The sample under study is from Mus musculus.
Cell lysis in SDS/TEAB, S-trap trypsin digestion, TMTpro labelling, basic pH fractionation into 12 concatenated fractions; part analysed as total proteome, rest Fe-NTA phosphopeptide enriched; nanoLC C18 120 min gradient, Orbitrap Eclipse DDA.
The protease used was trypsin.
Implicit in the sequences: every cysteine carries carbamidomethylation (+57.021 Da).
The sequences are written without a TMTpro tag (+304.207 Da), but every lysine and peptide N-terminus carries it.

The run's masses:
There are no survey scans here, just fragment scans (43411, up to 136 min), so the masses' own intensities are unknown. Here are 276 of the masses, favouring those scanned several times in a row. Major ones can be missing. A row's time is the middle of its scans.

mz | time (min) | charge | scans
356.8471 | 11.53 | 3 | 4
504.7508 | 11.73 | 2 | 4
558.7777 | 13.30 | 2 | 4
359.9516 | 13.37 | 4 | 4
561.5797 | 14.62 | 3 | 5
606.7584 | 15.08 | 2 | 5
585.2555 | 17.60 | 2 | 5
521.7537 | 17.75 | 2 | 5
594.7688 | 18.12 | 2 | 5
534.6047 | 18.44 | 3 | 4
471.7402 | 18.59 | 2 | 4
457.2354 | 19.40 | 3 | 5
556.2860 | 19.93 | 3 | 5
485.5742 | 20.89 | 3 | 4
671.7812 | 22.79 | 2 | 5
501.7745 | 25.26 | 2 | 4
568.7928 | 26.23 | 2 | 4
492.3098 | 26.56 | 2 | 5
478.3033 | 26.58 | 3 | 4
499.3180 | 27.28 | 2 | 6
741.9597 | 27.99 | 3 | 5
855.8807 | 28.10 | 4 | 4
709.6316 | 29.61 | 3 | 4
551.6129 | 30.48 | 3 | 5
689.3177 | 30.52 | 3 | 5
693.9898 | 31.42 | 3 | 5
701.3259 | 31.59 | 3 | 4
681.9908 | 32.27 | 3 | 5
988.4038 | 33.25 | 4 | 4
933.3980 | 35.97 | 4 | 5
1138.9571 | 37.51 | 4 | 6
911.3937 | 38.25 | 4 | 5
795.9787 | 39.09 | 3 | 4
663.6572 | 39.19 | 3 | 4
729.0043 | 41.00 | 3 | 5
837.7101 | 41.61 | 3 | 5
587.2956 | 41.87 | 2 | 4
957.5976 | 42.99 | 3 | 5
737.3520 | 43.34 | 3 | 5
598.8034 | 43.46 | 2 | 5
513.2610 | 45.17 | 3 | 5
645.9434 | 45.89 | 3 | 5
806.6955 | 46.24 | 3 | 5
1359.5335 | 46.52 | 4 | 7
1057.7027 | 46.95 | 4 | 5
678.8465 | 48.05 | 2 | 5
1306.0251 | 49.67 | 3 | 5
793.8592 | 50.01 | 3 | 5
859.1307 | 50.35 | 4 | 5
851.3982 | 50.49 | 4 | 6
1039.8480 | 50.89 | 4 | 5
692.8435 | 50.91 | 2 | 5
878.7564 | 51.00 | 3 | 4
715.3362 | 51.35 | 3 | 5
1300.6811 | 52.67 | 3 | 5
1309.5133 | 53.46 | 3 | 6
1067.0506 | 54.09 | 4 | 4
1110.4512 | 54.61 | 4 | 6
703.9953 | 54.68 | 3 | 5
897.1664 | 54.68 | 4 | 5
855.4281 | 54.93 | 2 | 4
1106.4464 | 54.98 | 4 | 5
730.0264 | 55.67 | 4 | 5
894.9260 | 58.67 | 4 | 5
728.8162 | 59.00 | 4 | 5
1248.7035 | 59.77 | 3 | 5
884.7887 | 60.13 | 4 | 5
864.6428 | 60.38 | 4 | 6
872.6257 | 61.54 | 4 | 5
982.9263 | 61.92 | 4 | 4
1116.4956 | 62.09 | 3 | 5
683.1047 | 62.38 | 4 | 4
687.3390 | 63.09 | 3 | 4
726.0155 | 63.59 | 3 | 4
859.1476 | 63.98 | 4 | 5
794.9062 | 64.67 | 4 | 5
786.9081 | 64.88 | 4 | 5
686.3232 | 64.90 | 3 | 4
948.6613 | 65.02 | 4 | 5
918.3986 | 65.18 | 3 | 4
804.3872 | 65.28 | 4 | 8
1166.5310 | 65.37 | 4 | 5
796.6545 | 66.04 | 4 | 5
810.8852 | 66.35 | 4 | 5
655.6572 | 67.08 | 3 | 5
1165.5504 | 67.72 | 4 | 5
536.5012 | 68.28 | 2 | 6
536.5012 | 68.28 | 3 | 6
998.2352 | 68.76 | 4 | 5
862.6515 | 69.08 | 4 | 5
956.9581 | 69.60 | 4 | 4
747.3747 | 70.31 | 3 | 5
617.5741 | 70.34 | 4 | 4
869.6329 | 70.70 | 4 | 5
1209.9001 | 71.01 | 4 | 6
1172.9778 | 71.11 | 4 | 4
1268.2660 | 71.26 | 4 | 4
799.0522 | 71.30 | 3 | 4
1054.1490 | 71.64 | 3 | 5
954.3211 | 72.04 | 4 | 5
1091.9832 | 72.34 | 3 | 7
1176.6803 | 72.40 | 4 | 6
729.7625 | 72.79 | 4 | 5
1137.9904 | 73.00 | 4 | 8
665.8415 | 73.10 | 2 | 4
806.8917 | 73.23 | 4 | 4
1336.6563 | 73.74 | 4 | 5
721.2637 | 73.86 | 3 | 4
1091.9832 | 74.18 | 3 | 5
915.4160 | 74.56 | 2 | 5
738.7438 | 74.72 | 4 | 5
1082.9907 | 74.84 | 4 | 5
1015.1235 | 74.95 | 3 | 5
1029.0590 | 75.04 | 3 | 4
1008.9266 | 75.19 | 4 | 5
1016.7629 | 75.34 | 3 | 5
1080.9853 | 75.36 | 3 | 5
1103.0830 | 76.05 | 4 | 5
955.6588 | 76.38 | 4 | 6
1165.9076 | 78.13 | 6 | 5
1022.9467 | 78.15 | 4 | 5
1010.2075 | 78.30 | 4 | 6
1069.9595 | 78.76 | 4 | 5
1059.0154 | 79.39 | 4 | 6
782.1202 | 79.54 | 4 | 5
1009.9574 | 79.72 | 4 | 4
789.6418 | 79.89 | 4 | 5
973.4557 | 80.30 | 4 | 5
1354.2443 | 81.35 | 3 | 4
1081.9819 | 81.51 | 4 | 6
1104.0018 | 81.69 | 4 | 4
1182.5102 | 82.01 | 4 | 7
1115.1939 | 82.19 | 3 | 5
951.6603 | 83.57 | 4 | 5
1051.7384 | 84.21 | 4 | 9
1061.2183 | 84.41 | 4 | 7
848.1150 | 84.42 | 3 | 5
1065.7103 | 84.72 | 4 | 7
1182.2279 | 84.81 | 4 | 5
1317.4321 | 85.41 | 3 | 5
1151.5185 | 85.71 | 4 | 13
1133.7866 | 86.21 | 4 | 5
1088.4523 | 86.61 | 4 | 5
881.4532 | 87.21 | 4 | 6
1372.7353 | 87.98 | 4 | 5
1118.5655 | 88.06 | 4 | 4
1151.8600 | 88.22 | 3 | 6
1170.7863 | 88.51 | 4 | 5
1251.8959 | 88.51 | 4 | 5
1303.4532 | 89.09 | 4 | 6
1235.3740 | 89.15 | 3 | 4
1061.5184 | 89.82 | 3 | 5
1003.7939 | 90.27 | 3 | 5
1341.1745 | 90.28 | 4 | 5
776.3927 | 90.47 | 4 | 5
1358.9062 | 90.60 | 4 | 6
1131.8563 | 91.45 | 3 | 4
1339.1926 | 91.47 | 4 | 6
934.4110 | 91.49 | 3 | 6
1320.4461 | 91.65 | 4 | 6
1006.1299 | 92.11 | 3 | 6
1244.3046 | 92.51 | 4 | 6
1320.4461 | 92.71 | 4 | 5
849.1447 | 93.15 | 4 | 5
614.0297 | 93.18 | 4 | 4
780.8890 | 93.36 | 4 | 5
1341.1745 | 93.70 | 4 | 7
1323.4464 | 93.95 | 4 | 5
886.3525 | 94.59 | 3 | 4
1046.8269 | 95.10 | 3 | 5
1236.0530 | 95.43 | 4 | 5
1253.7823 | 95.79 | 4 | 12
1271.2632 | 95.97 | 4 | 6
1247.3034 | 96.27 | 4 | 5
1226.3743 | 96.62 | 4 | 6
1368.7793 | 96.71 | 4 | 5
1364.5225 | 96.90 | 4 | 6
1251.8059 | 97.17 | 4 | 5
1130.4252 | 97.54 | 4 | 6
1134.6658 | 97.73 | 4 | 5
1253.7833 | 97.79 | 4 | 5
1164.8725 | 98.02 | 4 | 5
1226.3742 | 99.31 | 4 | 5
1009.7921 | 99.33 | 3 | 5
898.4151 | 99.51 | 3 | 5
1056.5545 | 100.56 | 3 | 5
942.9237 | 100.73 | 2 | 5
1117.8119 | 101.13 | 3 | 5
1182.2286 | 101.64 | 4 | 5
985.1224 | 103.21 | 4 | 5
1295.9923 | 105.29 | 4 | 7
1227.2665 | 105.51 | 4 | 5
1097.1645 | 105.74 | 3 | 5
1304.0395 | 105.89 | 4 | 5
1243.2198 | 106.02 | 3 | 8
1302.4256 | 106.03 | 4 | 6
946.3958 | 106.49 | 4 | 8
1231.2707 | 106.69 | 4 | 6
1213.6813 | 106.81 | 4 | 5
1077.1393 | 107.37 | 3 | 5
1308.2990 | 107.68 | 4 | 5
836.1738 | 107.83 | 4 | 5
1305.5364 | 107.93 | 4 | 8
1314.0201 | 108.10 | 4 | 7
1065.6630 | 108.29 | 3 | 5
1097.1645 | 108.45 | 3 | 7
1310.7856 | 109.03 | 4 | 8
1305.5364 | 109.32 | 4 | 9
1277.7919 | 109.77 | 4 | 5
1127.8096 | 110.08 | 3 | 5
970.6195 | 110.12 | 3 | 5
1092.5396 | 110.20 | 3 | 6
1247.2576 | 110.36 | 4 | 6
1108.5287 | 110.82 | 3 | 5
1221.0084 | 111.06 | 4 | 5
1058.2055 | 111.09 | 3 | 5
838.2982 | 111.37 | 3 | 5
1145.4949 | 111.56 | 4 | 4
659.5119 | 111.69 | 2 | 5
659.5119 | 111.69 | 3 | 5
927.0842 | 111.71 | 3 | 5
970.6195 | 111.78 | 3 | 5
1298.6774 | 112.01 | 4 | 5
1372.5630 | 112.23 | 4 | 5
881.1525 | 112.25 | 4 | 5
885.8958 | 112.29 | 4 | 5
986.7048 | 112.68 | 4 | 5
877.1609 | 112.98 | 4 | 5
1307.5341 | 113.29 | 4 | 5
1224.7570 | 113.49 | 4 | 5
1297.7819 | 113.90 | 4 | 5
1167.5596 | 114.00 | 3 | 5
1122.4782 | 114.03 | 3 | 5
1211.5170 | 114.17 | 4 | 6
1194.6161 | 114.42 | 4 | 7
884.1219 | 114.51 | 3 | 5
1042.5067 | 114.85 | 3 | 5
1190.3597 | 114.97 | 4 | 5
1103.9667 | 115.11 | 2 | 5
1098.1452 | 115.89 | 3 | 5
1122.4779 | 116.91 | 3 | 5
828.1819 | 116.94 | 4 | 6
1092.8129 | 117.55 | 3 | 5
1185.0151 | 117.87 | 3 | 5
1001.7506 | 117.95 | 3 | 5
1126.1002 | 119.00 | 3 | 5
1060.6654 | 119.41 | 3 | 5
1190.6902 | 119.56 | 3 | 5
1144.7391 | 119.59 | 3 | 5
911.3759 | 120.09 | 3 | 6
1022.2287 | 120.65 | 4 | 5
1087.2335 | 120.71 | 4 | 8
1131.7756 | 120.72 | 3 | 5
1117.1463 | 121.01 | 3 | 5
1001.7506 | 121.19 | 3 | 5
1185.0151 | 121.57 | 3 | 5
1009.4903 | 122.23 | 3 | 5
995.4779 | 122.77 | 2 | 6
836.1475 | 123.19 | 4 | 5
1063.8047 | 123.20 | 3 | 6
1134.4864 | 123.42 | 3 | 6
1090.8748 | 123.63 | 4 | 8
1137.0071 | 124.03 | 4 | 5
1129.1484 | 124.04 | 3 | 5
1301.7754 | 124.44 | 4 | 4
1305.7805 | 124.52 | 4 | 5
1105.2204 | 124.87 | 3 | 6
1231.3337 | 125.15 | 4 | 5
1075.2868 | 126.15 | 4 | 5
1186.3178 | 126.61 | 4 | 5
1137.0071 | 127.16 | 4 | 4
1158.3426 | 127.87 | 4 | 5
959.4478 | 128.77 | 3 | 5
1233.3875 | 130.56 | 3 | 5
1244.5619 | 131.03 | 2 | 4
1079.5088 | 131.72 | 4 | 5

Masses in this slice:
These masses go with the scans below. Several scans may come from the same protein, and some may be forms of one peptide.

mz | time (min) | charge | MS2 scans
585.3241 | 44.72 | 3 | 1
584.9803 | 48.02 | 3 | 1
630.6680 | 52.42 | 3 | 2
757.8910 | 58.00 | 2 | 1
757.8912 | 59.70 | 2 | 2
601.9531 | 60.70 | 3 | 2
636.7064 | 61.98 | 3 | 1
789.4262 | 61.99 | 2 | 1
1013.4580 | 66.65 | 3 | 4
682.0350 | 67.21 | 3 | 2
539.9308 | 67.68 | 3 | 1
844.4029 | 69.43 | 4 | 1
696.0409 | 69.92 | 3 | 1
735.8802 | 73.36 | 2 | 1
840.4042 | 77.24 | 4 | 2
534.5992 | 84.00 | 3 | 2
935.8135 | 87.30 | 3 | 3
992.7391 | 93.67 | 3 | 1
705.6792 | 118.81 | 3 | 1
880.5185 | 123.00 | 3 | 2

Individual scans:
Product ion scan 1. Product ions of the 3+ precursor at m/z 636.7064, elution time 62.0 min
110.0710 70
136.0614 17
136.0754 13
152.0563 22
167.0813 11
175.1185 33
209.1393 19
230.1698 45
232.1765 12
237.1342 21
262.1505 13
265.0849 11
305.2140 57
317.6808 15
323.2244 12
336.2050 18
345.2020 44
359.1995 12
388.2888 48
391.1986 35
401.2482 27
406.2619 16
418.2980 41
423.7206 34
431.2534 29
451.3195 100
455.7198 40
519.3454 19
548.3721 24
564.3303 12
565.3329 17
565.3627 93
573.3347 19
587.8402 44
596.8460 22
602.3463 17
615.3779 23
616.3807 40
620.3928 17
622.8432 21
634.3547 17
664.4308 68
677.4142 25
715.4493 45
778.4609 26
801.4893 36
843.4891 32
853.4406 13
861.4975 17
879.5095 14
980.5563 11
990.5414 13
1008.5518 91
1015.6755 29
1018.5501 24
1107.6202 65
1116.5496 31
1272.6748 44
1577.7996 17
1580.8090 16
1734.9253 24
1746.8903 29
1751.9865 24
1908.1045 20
Potential peptides:
  TLTGTTEVHVNK | high, 99%
Assignments: 451.3195 -> y1 | 565.3627 -> y2 | 664.4308 -> y3 | 801.4893 -> y4 | 401.2482 -> y4++ | 406.2619 -> b1 | 519.3454 -> b2 | 620.3928 -> b3 | 677.4142 -> b4 | 778.4609 -> b5 | 879.5095 -> b6 | 1008.5518 -> b7 | 1107.6202 -> b8 | 622.8432 -> b9++ | 861.4975 -> b6-H2O | 990.5414 -> b7-H2O | 980.5563 -> a7 | 1908.1045 -> prec | 336.2050 -> int. VHV | 110.0710 -> immonium H | 305.2140 -> intact tag

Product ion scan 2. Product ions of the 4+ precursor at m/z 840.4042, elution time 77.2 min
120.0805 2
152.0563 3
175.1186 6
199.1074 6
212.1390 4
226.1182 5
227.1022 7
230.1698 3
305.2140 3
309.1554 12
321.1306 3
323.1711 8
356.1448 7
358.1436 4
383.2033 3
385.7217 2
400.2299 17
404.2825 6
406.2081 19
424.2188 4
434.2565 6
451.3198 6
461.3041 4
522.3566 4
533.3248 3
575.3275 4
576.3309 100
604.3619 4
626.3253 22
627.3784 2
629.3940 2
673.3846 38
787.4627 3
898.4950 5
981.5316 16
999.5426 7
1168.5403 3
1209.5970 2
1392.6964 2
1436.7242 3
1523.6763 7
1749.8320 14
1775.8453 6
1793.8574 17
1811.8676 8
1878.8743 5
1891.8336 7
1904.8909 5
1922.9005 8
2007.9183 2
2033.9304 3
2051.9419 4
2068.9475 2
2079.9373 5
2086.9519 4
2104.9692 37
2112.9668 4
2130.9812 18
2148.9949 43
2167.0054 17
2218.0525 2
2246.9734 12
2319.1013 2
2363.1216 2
Potential peptides:
  VGDPPQTLPEEPMEVQGAERTS(ph)PEPQR | fairly high, 90%
  VGDPPQTLPEEPMEVQGAERT(ph)SPEPQR | very low, 10%
Assignments, assuming the first: 175.1186 -> y1 | 400.2299 -> y3 | 626.3253 -> y5 | 1891.8336 -> y16 | 2246.9734 -> y19 | 404.2825 -> b1 | 461.3041 -> b2 | 576.3309 -> b3 | 673.3846 -> b4 | 898.4950 -> b6 | 999.5426 -> b7 | 383.2033 -> y3-NH3 | 1209.5970 -> y11-H3PO4 | 1436.7242 -> y13-H3PO4 | 1793.8574 -> y16-H3PO4 | 1922.9005 -> y17-H3PO4 | 2051.9419 -> y18-H3PO4 | 2148.9949 -> y19-H3PO4 | 2363.1216 -> y21-H3PO4 | 981.5316 -> b7-H2O | 199.1074 -> int. PE-CO | 226.1182 -> int. PQ | 227.1022 -> int. PE | 323.1711 -> int. PPQ | 356.1448 -> int. PEE | 358.1436 -> int. EPM | 424.2188 -> int. PPQT | 305.2140 -> intact tag

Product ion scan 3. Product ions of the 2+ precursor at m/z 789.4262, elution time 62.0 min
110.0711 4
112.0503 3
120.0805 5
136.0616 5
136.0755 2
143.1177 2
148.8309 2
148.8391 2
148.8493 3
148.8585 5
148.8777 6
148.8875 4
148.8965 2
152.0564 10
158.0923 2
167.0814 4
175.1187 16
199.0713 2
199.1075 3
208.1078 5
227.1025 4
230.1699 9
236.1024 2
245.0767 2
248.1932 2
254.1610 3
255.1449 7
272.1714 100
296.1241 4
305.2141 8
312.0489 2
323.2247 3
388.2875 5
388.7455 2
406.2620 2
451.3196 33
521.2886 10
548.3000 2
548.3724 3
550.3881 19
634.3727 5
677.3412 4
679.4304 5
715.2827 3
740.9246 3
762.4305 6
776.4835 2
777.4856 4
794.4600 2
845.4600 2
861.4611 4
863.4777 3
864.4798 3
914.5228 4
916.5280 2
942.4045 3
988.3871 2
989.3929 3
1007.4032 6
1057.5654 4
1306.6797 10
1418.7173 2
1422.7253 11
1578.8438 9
Potential peptides:
  TDLQTITNDPR | high, 99%
Assignments: 175.1187 -> y1 | 272.1714 -> y2 | 1057.5654 -> y9 | 406.2620 -> b1 | 521.2886 -> b2 | 634.3727 -> b3 | 762.4305 -> b4 | 863.4777 -> b5 | 1306.6797 -> b9 | 158.0923 -> y1-NH3 | 254.1610 -> y2-H2O | 255.1449 -> y2-NH3 | 845.4600 -> b5-H2O | 305.2141 -> intact tag

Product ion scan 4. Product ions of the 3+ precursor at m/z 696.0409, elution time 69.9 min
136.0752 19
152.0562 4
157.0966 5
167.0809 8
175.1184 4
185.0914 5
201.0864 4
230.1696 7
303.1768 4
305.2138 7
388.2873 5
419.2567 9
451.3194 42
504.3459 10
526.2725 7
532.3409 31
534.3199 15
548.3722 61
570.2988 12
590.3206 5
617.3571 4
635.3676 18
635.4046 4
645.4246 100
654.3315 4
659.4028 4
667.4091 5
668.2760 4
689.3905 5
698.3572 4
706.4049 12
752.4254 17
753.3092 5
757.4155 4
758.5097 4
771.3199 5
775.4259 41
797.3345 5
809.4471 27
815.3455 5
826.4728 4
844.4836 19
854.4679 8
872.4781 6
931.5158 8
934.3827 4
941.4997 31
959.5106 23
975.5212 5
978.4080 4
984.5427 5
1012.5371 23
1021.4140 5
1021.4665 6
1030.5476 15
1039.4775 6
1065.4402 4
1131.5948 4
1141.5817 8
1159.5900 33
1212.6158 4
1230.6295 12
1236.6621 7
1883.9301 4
Potential peptides:
  TGATAS(ph)PSAEALPPK | high, 98%
Assignments: 451.3194 -> y1 | 548.3722 -> y2 | 645.4246 -> y3 | 758.5097 -> y4 | 534.3199 -> b3 | 635.3676 -> b4 | 706.4049 -> b5 | 617.3571 -> b4-H2O | 775.4259 -> b6-H3PO4 | 872.4781 -> b7-H3PO4 | 959.5106 -> b8-H3PO4 | 1039.4775 -> b8-H2O | 1030.5476 -> b9-H3PO4 | 1159.5900 -> b10-H3PO4 | 1230.6295 -> b11-H3PO4 | 157.0966 -> int. PS-CO | 167.0809 -> int. PS-H2O | 185.0914 -> int. PS | 201.0864 -> int. AE | 305.2138 -> intact tag

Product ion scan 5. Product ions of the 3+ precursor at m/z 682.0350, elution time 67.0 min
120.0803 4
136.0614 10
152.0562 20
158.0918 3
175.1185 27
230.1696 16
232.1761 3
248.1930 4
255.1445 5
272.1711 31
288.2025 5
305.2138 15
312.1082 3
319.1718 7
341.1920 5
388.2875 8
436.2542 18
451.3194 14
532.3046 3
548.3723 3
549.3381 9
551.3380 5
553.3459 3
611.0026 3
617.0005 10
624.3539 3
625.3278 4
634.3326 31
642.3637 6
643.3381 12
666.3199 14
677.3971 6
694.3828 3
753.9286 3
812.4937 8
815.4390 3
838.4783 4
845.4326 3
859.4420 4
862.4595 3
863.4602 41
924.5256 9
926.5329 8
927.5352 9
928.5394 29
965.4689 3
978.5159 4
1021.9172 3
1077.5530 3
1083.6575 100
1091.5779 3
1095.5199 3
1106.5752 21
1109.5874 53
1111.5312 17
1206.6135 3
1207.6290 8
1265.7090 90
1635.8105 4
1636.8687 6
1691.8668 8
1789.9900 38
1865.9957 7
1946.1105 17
Potential peptides:
  MLQADPNKVS(ph)PR | high, 99%
Assignments: 175.1185 -> y1 | 272.1711 -> y2 | 436.2542 -> b1 | 549.3381 -> b2 | 677.3971 -> b3 | 863.4602 -> b5 | 753.9286 -> b8++ | 158.0918 -> y1-NH3 | 255.1445 -> y2-NH3 | 341.1920 -> y3-H3PO4 | 1083.6575 -> y7-H3PO4 | 305.2138 -> intact tag

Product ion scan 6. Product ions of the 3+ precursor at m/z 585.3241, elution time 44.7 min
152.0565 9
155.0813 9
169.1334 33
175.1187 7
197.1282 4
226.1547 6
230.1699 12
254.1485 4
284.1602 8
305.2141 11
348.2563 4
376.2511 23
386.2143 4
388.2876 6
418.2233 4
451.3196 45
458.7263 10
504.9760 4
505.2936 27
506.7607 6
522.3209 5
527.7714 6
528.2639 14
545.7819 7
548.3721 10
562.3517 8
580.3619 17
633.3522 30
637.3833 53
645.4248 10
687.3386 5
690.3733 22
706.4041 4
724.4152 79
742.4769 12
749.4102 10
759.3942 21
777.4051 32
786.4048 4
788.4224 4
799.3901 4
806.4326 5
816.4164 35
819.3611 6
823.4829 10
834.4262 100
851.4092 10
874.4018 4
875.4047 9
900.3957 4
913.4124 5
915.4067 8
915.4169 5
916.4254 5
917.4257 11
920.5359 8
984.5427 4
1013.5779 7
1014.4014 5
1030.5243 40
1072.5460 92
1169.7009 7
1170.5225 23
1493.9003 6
Potential peptides:
  AEQGSGPVSGEK | high, 99%
Assignments: 451.3196 -> y1 | 580.3619 -> y2 | 637.3833 -> y3 | 724.4152 -> y4 | 823.4829 -> y5 | 920.5359 -> y6 | 376.2511 -> b1 | 505.2936 -> b2 | 633.3522 -> b3 | 690.3733 -> b4 | 777.4051 -> b5 | 834.4262 -> b6 | 562.3517 -> y2-H2O | 706.4041 -> y4-H2O | 759.3942 -> b5-H2O | 816.4164 -> b6-H2O | 348.2563 -> a1 | 749.4102 -> a5 | 806.4326 -> a6 | 155.0813 -> int. GP | 169.1334 -> int. PV-CO | 197.1282 -> int. PV | 254.1485 -> int. GPV | 284.1602 -> int. PVS | 305.2141 -> intact tag

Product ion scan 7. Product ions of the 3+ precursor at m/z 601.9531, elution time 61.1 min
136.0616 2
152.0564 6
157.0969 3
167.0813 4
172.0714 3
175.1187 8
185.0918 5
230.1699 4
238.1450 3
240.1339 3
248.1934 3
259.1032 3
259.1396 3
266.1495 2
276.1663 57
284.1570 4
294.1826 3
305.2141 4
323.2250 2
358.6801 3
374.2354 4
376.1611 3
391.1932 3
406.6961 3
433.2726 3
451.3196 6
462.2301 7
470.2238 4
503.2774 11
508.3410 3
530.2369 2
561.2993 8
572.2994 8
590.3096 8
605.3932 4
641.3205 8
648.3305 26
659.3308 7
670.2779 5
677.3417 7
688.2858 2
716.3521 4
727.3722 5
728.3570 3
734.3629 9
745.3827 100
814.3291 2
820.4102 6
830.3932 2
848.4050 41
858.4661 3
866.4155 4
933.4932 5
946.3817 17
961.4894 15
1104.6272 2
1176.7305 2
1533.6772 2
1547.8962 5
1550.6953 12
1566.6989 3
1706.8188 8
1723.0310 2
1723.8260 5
Potential peptides:
  S(ph)ESSGNLPSVADTR | fairly high, 95%
Assignments: 175.1187 -> y1 | 276.1663 -> y2 | 391.1932 -> y3 | 462.2301 -> y4 | 561.2993 -> y5 | 648.3305 -> y6 | 745.3827 -> y7 | 858.4661 -> y8 | 688.2858 -> b3 | 946.3817 -> b6 | 259.1396 -> y2-NH3 | 727.3722 -> y7-H2O | 728.3570 -> y7-NH3 | 503.2774 -> b2-H3PO4 | 590.3096 -> b3-H3PO4 | 670.2779 -> b3-H2O | 677.3417 -> b4-H3PO4 | 734.3629 -> b5-H3PO4 | 814.3291 -> b5-H2O | 848.4050 -> b6-H3PO4 | 961.4894 -> b7-H3PO4 | 157.0969 -> int. PS-CO | 167.0813 -> int. PS-H2O | 172.0714 -> int. GN | 185.0918 -> int. PS | 259.1032 -> int. SGN | 470.2238 -> int. PSVAD | 305.2141 -> intact tag

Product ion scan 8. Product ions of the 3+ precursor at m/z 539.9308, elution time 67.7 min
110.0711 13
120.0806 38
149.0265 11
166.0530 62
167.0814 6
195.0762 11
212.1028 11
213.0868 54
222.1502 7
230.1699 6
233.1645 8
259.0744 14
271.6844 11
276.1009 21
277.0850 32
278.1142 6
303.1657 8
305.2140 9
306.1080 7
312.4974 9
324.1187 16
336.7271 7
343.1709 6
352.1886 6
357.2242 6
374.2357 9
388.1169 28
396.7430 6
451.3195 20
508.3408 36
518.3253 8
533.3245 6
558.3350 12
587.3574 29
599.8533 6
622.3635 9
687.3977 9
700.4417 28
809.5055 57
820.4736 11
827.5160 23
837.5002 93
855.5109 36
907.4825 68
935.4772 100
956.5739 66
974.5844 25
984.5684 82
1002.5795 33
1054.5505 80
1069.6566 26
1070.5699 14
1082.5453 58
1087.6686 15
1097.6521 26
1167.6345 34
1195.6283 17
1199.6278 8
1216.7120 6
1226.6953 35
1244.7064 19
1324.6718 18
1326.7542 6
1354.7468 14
Potential peptides:
  RGS(ph)LHFIEQM(ox) | high, 99%
Assignments: 166.0530 -> y1 | 343.1709 -> b3++ | 935.4772 -> b5 | 1082.5453 -> b6 | 1195.6283 -> b7 | 1324.6718 -> b8 | 276.1009 -> y2-H2O | 277.0850 -> y2-NH3 | 587.3574 -> b3-H3PO4 | 700.4417 -> b4-H3PO4 | 837.5002 -> b5-H3PO4 | 984.5684 -> b6-H3PO4 | 1097.6521 -> b7-H3PO4 | 1226.6953 -> b8-H3PO4 | 1354.7468 -> b9-H3PO4 | 907.4825 -> a5 | 1054.5505 -> a6 | 1167.6345 -> a7 | 110.0711 -> immonium H | 120.0806 -> immonium F | 305.2140 -> intact tag

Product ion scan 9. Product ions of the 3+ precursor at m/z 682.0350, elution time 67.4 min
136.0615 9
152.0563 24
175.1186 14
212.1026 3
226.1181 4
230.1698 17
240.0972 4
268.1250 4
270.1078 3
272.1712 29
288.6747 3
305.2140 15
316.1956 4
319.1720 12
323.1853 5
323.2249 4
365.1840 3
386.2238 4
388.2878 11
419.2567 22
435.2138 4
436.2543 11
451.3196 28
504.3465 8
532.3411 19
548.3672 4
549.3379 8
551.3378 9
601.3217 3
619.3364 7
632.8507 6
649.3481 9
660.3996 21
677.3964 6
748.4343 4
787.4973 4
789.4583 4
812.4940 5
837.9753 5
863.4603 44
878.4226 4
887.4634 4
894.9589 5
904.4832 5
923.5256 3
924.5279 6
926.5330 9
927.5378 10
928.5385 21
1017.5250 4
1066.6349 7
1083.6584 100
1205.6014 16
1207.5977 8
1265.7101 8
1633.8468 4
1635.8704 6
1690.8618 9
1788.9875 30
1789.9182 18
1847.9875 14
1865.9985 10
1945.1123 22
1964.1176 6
The same precursor as scan 5 and at about the same time. The peaks in common include that scan's b1, b2, b3, b5, y1 and y2.
Potential peptides:
  MLQADPNKVS(ph)PR | high, 99%
Assignments: 175.1186 -> y1 | 272.1712 -> y2 | 436.2543 -> b1 | 549.3379 -> b2 | 677.3964 -> b3 | 748.4343 -> b4 | 863.4603 -> b5 | 1083.6584 -> y7-H3PO4 | 837.9753 -> b10-H3PO4++ | 305.2140 -> intact tag

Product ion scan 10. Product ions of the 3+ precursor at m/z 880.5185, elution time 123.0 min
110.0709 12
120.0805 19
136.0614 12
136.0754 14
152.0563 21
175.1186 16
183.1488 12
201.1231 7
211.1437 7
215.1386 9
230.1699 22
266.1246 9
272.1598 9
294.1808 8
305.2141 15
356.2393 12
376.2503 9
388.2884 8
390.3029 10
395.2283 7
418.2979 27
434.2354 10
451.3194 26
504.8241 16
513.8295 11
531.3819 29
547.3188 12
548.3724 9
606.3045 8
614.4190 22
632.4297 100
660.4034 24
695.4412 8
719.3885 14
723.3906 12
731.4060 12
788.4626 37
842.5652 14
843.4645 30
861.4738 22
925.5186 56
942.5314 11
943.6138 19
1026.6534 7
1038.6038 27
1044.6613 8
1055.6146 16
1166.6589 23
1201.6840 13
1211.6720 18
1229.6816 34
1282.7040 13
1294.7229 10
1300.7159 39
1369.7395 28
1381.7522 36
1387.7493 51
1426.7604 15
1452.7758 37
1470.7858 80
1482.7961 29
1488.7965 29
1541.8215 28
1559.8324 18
Potential peptides:
  LLTPITTLTSQQIHQILASTR | high, 99%
Assignments: 175.1186 -> y1 | 434.2354 -> y4 | 547.3188 -> y5 | 660.4034 -> y6 | 788.4626 -> y7 | 925.5186 -> y8 | 1038.6038 -> y9 | 1166.6589 -> y10 | 1294.7229 -> y11 | 1381.7522 -> y12 | 1482.7961 -> y13 | 418.2979 -> b1 | 531.3819 -> b2 | 632.4297 -> b3 | 842.5652 -> b5 | 943.6138 -> b6 | 1044.6613 -> b7 | 614.4190 -> b3-H2O | 1026.6534 -> b7-H2O | 390.3029 -> a1 | 272.1598 -> int. LAS | 110.0709 -> immonium H | 305.2141 -> intact tag

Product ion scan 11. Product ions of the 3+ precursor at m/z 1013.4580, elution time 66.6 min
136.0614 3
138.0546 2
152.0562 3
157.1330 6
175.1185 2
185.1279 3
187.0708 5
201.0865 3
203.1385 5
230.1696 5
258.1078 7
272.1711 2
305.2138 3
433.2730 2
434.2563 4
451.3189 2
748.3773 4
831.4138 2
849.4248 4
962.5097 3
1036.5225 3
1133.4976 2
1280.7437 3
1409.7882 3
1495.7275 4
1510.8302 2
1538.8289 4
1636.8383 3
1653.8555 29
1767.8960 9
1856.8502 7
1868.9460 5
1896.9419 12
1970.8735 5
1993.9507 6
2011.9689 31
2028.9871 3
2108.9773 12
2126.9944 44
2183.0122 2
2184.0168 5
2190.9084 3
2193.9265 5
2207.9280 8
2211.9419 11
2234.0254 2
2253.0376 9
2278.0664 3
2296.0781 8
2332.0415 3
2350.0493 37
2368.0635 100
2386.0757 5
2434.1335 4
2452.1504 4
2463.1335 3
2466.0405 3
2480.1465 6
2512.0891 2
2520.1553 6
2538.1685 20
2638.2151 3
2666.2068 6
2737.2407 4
Potential peptides:
  EKREEEEDNEDDGS(ph)DLGEALA | high, 99%
Assignments: 203.1385 -> y2 | 434.2563 -> b1 | 1280.7437 -> b5 | 1409.7882 -> b6 | 1538.8289 -> b7 | 1653.8555 -> b8 | 1767.8960 -> b9 | 1896.9419 -> b10 | 2011.9689 -> b11 | 2126.9944 -> b12 | 2184.0168 -> b13 | 2466.0405 -> b15 | 185.1279 -> y2-H2O | 1636.8383 -> b8-NH3 | 1993.9507 -> b11-H2O | 2108.9773 -> b12-H2O | 2253.0376 -> b14-H3PO4 | 2368.0635 -> b15-H3PO4 | 2538.1685 -> b17-H3PO4 | 1510.8302 -> a7 | 1868.9460 -> a10 | 187.0708 -> int. GE | 201.0865 -> int. EA | 258.1078 -> int. GEA | 305.2138 -> intact tag

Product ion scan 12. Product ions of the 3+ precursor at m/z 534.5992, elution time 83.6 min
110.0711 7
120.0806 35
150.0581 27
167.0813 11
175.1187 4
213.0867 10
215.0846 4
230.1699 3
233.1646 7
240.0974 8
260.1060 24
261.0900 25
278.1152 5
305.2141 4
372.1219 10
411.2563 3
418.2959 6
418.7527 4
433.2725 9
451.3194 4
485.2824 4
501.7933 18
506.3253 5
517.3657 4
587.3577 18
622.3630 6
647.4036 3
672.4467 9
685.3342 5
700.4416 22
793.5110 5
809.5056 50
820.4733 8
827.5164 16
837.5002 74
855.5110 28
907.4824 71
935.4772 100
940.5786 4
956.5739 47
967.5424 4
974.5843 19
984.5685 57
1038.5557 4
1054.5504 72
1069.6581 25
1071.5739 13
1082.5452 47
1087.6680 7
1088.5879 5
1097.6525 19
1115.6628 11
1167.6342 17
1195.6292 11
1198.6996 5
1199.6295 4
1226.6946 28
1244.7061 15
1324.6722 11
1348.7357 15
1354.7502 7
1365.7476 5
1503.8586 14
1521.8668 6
Compared with scan 8, this peptide measures about 15.99 Da lighter. Recurring here: scan 8's b5, b6, b7 and b8. Shifted by that mass: that scan's y1 to 150.0581.
Potential peptides:
  RGS(ph)LHFIEQM | high, 99%
Assignments: 150.0581 -> y1 | 278.1152 -> y2 | 685.3342 -> b3 | 935.4772 -> b5 | 1082.5452 -> b6 | 1195.6292 -> b7 | 1324.6722 -> b8 | 260.1060 -> y2-H2O | 261.0900 -> y2-NH3 | 587.3577 -> b3-H3PO4 | 700.4416 -> b4-H3PO4 | 837.5002 -> b5-H3PO4 | 984.5685 -> b6-H3PO4 | 1097.6525 -> b7-H3PO4 | 1226.6946 -> b8-H3PO4 | 1354.7502 -> b9-H3PO4 | 907.4824 -> a5 | 1054.5504 -> a6 | 1167.6342 -> a7 | 110.0711 -> immonium H | 120.0806 -> immonium F | 305.2141 -> intact tag

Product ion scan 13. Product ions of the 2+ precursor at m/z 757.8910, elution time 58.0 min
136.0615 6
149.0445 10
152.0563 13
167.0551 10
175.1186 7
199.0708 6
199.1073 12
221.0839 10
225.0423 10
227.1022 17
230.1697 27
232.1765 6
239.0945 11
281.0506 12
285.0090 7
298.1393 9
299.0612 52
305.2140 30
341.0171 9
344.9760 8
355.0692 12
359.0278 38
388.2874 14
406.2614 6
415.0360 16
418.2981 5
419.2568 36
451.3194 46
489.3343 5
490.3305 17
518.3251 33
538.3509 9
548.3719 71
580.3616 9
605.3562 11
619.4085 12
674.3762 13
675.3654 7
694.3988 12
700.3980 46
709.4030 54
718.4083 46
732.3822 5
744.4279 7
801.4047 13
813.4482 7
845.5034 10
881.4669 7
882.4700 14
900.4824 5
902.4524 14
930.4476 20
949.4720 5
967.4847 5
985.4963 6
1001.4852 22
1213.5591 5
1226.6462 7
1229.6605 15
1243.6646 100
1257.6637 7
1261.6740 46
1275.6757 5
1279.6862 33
Potential peptides:
  NVSS(ph)YEK | low, 45%
  NVSSY(ph)EK | low, 40%
Assignments, assuming the first: 451.3194 -> y1 | 580.3616 -> y2 | 419.2568 -> b1 | 518.3251 -> b2 | 605.3562 -> b3 | 674.3762 -> b4-H3PO4 | 490.3305 -> a2 | 305.2140 -> intact tag

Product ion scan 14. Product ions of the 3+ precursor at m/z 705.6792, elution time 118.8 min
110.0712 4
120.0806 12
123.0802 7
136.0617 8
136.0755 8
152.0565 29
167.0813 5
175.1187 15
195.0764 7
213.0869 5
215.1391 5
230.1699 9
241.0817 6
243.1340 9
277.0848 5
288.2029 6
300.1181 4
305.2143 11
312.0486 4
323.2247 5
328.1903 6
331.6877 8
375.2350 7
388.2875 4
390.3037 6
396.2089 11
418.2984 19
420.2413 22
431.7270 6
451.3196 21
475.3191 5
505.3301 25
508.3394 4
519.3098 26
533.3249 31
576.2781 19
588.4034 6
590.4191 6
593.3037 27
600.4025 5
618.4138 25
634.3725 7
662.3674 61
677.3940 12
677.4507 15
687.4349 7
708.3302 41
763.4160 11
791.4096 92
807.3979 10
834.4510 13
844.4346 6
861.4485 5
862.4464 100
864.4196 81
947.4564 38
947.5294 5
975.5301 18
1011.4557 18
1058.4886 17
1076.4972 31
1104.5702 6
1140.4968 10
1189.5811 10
Potential peptides:
  DLEEALEM(ox)GVDW(diox)SLR | fairly high, 90%
Assignments: 175.1187 -> y1 | 288.2029 -> y2 | 375.2350 -> y3 | 593.3037 -> y4 | 708.3302 -> y5 | 807.3979 -> y6 | 864.4196 -> y7 | 1011.4557 -> y8 | 1140.4968 -> y9 | 420.2413 -> b1 | 533.3249 -> b2 | 662.3674 -> b3 | 791.4096 -> b4 | 862.4464 -> b5 | 975.5301 -> b6 | 1104.5702 -> b7 | 576.2781 -> y4-NH3 | 947.4564 -> y8-CH4SO | 1076.4972 -> y9-CH4SO | 1189.5811 -> y10-CH4SO | 844.4346 -> b5-H2O | 505.3301 -> a2 | 634.3725 -> a3 | 763.4160 -> a4 | 834.4510 -> a5 | 947.5294 -> a6 | 215.1391 -> int. LE-CO | 243.1340 -> int. LE | 277.0848 -> int. EM(ox) | 305.2143 -> intact tag

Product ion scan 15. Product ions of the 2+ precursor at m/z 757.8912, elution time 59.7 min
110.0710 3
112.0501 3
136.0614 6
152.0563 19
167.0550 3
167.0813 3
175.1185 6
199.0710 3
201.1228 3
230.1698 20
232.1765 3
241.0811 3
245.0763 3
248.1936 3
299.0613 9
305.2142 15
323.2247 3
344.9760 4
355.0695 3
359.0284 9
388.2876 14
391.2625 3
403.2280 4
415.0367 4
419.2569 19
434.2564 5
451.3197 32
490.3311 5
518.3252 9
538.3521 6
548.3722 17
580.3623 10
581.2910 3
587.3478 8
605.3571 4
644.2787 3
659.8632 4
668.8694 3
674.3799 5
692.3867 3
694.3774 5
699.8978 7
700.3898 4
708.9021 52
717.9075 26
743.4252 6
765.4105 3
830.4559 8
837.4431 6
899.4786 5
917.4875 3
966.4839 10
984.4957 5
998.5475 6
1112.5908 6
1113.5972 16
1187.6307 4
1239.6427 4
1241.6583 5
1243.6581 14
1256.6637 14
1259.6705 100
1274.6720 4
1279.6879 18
Potential peptides:
  NVS(ph)SYEK | medium, 80%
  NVSS(ph)YEK | very low, 15%
Assignments, assuming the first: 451.3197 -> y1 | 580.3623 -> y2 | 743.4252 -> y3 | 830.4559 -> y4 | 419.2569 -> b1 | 518.3252 -> b2 | 899.4786 -> y5-H3PO4 | 998.5475 -> y6-H3PO4 | 587.3478 -> b3-H3PO4 | 674.3799 -> b4-H3PO4 | 837.4431 -> b5-H3PO4 | 966.4839 -> b6-H3PO4 | 391.2625 -> a1 | 490.3311 -> a2 | 708.9021 -> prec-H3PO4++ | 305.2142 -> intact tag

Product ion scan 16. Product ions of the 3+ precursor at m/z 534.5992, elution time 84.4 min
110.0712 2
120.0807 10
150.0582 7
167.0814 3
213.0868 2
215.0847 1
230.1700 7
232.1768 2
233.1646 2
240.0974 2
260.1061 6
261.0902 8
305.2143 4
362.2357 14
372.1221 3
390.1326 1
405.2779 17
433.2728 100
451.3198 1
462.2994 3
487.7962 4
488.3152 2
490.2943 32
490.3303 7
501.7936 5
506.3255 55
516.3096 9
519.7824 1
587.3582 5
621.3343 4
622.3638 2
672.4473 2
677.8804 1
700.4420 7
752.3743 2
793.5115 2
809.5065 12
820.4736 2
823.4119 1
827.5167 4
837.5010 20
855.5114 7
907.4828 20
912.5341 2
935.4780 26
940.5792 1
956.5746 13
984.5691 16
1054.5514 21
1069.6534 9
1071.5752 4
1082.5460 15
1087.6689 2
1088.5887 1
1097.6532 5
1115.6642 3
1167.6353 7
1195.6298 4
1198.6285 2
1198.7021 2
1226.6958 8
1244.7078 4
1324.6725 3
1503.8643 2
The same precursor as scan 12. The peaks in common include that scan's b5, b6, b7, b8 and y1.
Potential peptides:
  RGS(ph)LHFIEQM | high, 98%
Assignments: 150.0582 -> y1 | 935.4780 -> b5 | 1082.5460 -> b6 | 1195.6298 -> b7 | 1324.6725 -> b8 | 260.1061 -> y2-H2O | 261.0902 -> y2-NH3 | 390.1326 -> y3-NH3 | 587.3582 -> b3-H3PO4 | 700.4420 -> b4-H3PO4 | 837.5010 -> b5-H3PO4 | 984.5691 -> b6-H3PO4 | 1097.6532 -> b7-H3PO4 | 1226.6958 -> b8-H3PO4 | 677.8804 -> b9-H3PO4++ | 907.4828 -> a5 | 1054.5514 -> a6 | 1167.6353 -> a7 | 110.0712 -> immonium H | 120.0807 -> immonium F | 305.2143 -> intact tag

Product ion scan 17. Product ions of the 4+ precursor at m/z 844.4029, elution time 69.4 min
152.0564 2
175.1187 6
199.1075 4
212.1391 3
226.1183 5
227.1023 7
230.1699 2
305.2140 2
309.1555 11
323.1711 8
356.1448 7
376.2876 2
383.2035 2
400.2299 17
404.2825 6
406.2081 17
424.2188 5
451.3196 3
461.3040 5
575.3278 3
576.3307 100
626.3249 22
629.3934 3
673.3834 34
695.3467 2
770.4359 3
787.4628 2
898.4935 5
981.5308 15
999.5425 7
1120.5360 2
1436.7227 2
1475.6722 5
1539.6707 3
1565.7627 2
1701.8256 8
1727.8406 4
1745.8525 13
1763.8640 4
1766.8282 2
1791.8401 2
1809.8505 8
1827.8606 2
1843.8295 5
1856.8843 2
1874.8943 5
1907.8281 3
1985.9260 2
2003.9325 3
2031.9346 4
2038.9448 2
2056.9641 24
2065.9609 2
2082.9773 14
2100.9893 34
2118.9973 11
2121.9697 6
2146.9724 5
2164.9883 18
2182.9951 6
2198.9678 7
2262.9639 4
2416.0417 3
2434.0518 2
Against scan 2, this peptide measures about 15.99 Da heavier. The peaks in common include scan 2's b2, b3, b4, b6, b7, y1, y3 and y5. Moved by the same mass: scan 2's y16 to 1907.8281, y19 to 2262.9639.
Potential peptides:
  VGDPPQTLPEEPM(ox)EVQGAERTS(ph)PEPQR | fairly high, 95%
Assignments: 175.1187 -> y1 | 400.2299 -> y3 | 626.3249 -> y5 | 1907.8281 -> y16 | 2262.9639 -> y19 | 404.2825 -> b1 | 461.3040 -> b2 | 576.3307 -> b3 | 673.3834 -> b4 | 770.4359 -> b5 | 898.4935 -> b6 | 999.5425 -> b7 | 383.2035 -> y3-NH3 | 695.3467 -> y6-H3PO4 | 1436.7227 -> y13-H3PO4 | 1565.7627 -> y14-H3PO4 | 1809.8505 -> y16-H3PO4 | 1843.8295 -> y16-CH4SO | 2164.9883 -> y19-H3PO4 | 2198.9678 -> y19-CH4SO | 981.5308 -> b7-H2O | 376.2876 -> a1 | 199.1075 -> int. PE-CO | 226.1183 -> int. PQ | 227.1023 -> int. PE | 323.1711 -> int. PPQ | 356.1448 -> int. PEE | 424.2188 -> int. PPQT | 305.2140 -> intact tag

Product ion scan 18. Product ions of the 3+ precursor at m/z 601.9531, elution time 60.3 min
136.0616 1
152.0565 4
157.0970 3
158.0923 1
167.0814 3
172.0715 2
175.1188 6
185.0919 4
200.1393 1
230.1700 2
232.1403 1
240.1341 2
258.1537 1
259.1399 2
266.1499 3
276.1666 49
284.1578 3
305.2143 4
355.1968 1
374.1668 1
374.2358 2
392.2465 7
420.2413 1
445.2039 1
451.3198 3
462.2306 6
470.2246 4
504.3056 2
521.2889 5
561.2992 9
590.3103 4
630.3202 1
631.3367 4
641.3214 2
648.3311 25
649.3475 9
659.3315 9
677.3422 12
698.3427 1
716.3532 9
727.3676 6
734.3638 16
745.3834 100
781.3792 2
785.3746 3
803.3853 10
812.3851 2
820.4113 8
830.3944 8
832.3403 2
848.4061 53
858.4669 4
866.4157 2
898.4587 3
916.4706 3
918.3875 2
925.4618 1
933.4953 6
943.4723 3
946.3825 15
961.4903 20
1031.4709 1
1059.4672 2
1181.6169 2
The same precursor as scan 7. A modification may sit on another residue here, which would move the fragments between the two sites. Shared peaks include scan 7's b6, y1, y2, y4, y5, y6, y7 and y8.
Potential peptides:
  SES(ph)SGNLPSVADTR | medium, 80%
  SESS(ph)GNLPSVADTR | very low, 15%
Assignments, assuming the first: 175.1188 -> y1 | 276.1666 -> y2 | 462.2306 -> y4 | 561.2992 -> y5 | 648.3311 -> y6 | 745.3834 -> y7 | 858.4669 -> y8 | 392.2465 -> b1 | 521.2889 -> b2 | 832.3403 -> b5 | 946.3825 -> b6 | 1059.4672 -> b7 | 158.0923 -> y1-NH3 | 258.1537 -> y2-H2O | 259.1399 -> y2-NH3 | 374.1668 -> y3-NH3 | 445.2039 -> y4-NH3 | 630.3202 -> y6-H2O | 727.3676 -> y7-H2O | 590.3103 -> b3-H3PO4 | 677.3422 -> b4-H3PO4 | 734.3638 -> b5-H3PO4 | 848.4061 -> b6-H3PO4 | 961.4903 -> b7-H3PO4 | 918.3875 -> a6 | 1031.4709 -> a7 | 157.0970 -> int. PS-CO | 167.0814 -> int. PS-H2O | 172.0715 -> int. GN | 185.0919 -> int. PS | 266.1499 -> int. PSV-H2O | 284.1578 -> int. PSV | 355.1968 -> int. PSVA | 470.2246 -> int. PSVAD | 305.2143 -> intact tag

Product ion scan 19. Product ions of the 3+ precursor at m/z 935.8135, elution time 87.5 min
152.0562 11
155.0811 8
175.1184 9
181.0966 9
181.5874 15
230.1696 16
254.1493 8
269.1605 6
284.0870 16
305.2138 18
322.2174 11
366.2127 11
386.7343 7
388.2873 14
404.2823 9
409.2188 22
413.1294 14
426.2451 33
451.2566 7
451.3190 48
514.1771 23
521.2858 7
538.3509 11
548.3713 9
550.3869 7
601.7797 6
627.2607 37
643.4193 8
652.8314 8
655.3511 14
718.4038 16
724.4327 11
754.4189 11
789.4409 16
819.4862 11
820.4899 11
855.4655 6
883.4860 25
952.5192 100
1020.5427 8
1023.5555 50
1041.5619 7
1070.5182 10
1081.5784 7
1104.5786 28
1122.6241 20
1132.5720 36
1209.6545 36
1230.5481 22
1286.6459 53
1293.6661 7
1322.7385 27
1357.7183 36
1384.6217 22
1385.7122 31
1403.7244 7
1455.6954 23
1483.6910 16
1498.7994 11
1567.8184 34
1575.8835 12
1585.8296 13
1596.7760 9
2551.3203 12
Potential peptides:
  RLS(ph)EEACPGVLSVAPTVTQPPGR | high, 99%
Assignments: 175.1184 -> y1 | 426.2451 -> y4 | 655.3511 -> y6 | 754.4189 -> y7 | 855.4655 -> y8 | 952.5192 -> y9 | 1023.5555 -> y10 | 1122.6241 -> y11 | 1209.6545 -> y12 | 1322.7385 -> y13 | 1575.8835 -> y16 | 1070.5182 -> b6 | 1230.5481 -> b7 | 1384.6217 -> b9 | 1483.6910 -> b10 | 1596.7760 -> b11 | 409.2188 -> y4-NH3 | 643.4193 -> b3-H3PO4 | 322.2174 -> b3-H3PO4++ | 386.7343 -> b4-H3PO4++ | 451.2566 -> b5-H3PO4++ | 1132.5720 -> b7-H3PO4 | 1286.6459 -> b9-H3PO4 | 1385.7122 -> b10-H3PO4 | 1498.7994 -> b11-H3PO4 | 1585.8296 -> b12-H3PO4 | 1455.6954 -> a10 | 155.0811 -> int. PG | 254.1493 -> int. PGV | 305.2138 -> intact tag

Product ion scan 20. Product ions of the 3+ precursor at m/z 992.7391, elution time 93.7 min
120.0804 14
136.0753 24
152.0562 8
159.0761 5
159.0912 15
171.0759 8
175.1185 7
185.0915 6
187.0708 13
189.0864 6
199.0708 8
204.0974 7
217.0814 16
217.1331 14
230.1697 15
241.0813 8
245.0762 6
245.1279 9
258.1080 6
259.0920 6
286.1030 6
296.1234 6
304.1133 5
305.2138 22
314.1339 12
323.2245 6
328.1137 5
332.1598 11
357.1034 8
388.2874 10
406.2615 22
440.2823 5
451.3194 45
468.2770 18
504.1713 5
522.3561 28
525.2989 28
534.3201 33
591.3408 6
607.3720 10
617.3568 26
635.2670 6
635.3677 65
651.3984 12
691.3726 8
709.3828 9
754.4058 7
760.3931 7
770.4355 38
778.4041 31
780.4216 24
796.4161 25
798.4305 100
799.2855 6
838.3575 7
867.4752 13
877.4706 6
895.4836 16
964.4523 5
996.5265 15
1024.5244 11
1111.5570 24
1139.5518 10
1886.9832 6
Potential peptides:
  TQTYPTDWSDDES(ph)NNPFSSTDAN | low, 40%
  TQTYPTDWS(ph)DDESNNPFSSTDAN | low, 40%
Assignments, assuming the first: 204.0974 -> y2 | 838.3575 -> y8 | 406.2615 -> b1 | 534.3201 -> b2 | 635.3677 -> b3 | 798.4305 -> b4 | 895.4836 -> b5 | 996.5265 -> b6 | 1111.5570 -> b7 | 187.0708 -> y2-NH3 | 617.3568 -> b3-H2O | 780.4216 -> b4-H2O | 877.4706 -> b5-H2O | 607.3720 -> a3 | 770.4355 -> a4 | 171.0759 -> int. ST-H2O | 189.0864 -> int. ST | 199.0708 -> int. TD-H2O | 217.0814 -> int. TD | 217.1331 -> int. PF-CO | 245.0762 -> int. DE | 245.1279 -> int. PF | 286.1030 -> int. STD-H2O | 296.1234 -> int. PTD-H2O | 304.1133 -> int. STD | 314.1339 -> int. PTD | 332.1598 -> int. PFS | 504.1713 -> int. DWSD | 635.2670 -> int. PFSSTD | 120.0804 -> immonium F | 136.0753 -> immonium Y | 159.0912 -> immonium W | 305.2138 -> intact tag

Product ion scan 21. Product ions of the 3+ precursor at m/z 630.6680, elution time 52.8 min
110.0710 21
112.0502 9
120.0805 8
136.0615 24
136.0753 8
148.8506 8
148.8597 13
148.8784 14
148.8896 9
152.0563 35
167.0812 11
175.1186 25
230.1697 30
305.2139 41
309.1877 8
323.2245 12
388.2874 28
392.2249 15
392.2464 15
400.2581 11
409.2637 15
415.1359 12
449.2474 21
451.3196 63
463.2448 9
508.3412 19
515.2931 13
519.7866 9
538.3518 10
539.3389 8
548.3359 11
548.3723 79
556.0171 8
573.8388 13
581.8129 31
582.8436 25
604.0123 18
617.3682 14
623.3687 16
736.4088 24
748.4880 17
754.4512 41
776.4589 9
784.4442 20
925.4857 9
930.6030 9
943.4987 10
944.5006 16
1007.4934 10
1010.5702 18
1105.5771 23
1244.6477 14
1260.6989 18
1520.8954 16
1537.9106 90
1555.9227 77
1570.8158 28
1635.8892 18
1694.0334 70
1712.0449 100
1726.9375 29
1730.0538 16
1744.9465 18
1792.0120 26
Potential peptides:
  SRS(ph)PIIHS(ph)PK | high, 99%
Assignments: 451.3196 -> y1 | 548.3723 -> y2 | 392.2464 -> b1 | 925.4857 -> b5 | 463.2448 -> b5++ | 519.7866 -> b6++ | 754.4512 -> y4-H3PO4 | 539.3389 -> y7-H3PO4++ | 617.3682 -> b3-H3PO4 | 309.1877 -> b3-H3PO4++ | 1244.6477 -> b8-H3PO4 | 110.0710 -> immonium H | 305.2139 -> intact tag

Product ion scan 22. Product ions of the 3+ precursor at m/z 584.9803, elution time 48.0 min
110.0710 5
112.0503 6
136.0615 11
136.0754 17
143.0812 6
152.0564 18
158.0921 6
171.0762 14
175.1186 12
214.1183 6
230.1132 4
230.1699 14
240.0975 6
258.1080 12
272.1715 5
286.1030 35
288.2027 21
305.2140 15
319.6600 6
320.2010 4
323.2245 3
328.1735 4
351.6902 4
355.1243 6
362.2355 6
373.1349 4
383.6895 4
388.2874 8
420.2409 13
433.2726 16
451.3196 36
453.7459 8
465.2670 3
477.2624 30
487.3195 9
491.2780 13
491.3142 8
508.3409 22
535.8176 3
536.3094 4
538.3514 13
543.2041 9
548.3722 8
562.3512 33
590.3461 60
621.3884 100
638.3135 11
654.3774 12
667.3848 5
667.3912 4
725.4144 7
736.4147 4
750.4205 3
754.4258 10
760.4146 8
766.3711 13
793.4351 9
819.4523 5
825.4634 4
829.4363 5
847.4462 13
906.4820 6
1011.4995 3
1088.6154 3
Potential peptides:
  DGIP(ox)GSP(ox)GDP(ox)GK | medium, 75%
Assignments: 451.3196 -> y1 | 508.3409 -> y2 | 621.3884 -> y3 | 736.4147 -> y4 | 793.4351 -> y5 | 906.4820 -> y6 | 453.7459 -> y6++ | 420.2409 -> b1 | 477.2624 -> b2 | 590.3461 -> b3 | 760.4146 -> b5 | 847.4462 -> b6 | 491.3142 -> y2-NH3 | 829.4363 -> b6-H2O | 562.3512 -> a3 | 819.4523 -> a6 | 143.0812 -> int. P(ox)G-CO | 171.0762 -> int. P(ox)G | 240.0975 -> int. P(ox)GS-H2O | 258.1080 -> int. P(ox)GS | 286.1030 -> int. P(ox)GD | 373.1349 -> int. SP(ox)GD | 543.2041 -> int. P(ox)GSP(ox)GD | 305.2140 -> intact tag

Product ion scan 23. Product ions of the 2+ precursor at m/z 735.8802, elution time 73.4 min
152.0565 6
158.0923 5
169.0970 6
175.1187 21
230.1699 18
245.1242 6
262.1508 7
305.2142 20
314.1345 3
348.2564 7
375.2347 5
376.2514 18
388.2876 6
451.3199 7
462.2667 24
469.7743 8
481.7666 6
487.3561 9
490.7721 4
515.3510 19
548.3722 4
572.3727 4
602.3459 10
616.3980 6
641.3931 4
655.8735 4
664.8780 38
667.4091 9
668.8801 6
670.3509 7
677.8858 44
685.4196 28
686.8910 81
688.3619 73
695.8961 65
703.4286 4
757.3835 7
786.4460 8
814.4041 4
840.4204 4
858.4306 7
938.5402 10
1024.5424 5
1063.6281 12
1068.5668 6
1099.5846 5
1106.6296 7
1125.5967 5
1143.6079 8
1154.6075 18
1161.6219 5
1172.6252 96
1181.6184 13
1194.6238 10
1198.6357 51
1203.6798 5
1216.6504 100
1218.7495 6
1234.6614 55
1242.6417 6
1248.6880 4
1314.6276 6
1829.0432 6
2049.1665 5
Potential peptides:
  PLTS(ph)PESLSR | high, 99%
Assignments: 175.1187 -> y1 | 262.1508 -> y2 | 375.2347 -> y3 | 462.2667 -> y4 | 688.3619 -> y6 | 515.3510 -> b2 | 616.3980 -> b3 | 158.0923 -> y1-NH3 | 245.1242 -> y2-NH3 | 670.3509 -> y6-H2O | 757.3835 -> y7-H3PO4 | 858.4306 -> y8-H3PO4 | 685.4196 -> b4-H3PO4 | 487.3561 -> a2 | 686.8910 -> prec-H3PO4++ | 314.1345 -> int. PES | 305.2142 -> intact tag

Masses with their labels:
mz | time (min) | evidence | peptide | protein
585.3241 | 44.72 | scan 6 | AEQGSGPVSGEK | Col6a3
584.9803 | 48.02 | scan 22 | DGIP(ox)GSP(ox)GDP(ox)GK (uncertain) | Col6a3, if the peptide is right
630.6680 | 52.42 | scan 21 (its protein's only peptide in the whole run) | SRS(ph)PIIHS(ph)PK | Pcf11 (rests on one peptide)
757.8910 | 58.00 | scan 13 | NVSS(ph)YEK (site uncertain) | Pacsin2
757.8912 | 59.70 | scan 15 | NVS(ph)SYEK (site uncertain) | Pacsin2
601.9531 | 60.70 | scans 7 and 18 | S(ph)ESSGNLPSVADTR | Akap1
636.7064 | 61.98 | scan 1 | TLTGTTEVHVNK | Col6a3
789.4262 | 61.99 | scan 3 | TDLQTITNDPR | Col6a3
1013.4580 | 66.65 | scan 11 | EKREEEEDNEDDGS(ph)DLGEALA | Chrac1
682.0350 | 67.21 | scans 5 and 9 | MLQADPNKVS(ph)PR | Rtcb
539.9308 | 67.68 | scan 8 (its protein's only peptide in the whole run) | RGS(ph)LHFIEQM(ox) | Adgrg2 (rests on one peptide)
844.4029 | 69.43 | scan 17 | VGDPPQTLPEEPM(ox)EVQGAERTS(ph)PEPQR | Bag6
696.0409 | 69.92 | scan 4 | TGATAS(ph)PSAEALPPK | Akap1
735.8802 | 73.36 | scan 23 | PLTS(ph)PESLSR | Bag6
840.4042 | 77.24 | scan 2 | VGDPPQTLPEEPMEVQGAERTS(ph)PEPQR (site uncertain) | Bag6
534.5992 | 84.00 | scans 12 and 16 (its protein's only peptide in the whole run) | RGS(ph)LHFIEQM | Adgrg2 (rests on one peptide)
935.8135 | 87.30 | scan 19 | RLS(ph)EEACPGVLSVAPTVTQPPGR | Akap1
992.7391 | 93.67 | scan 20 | TQTYPTDWSDDES(ph)NNPFSSTDAN (only a guess) | Pacsin2, if the peptide is right
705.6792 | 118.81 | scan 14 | DLEEALEM(ox)GVDW(diox)SLR | Rtcb
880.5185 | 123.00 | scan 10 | LLTPITTLTSQQIHQILASTR | Col6a3

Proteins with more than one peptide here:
- Scans 1, 3, 6 and 10: 4 peptides of Collagen alpha-3(VI) chain (Col6a3, E9PWQ3). These scans cover residues 625-636, 1014-1025, 1401-1421 and 1578-1588 of its 3284 residues. Scan 22 may belong here too.
- Scans 2, 17 and 23: 2 peptides of Large proline-rich protein BAG6 (Bag6, Q9Z1R2). These scans cover residues 965-991 and 1100-1109 of its 1154 residues.
- Scans 4, 7, 18 and 19: 3 peptides of A-kinase anchor protein 1, mitochondrial (Akap1, O08715). These scans cover residues 53-75, 101-114 and 373-387 of its 857 residues.
- Scans 5, 9 and 14: 2 peptides of RNA-splicing ligase RtcB homolog (Rtcb, Q99LF4). These scans cover residues 167-181 and 199-210 of its 505 residues.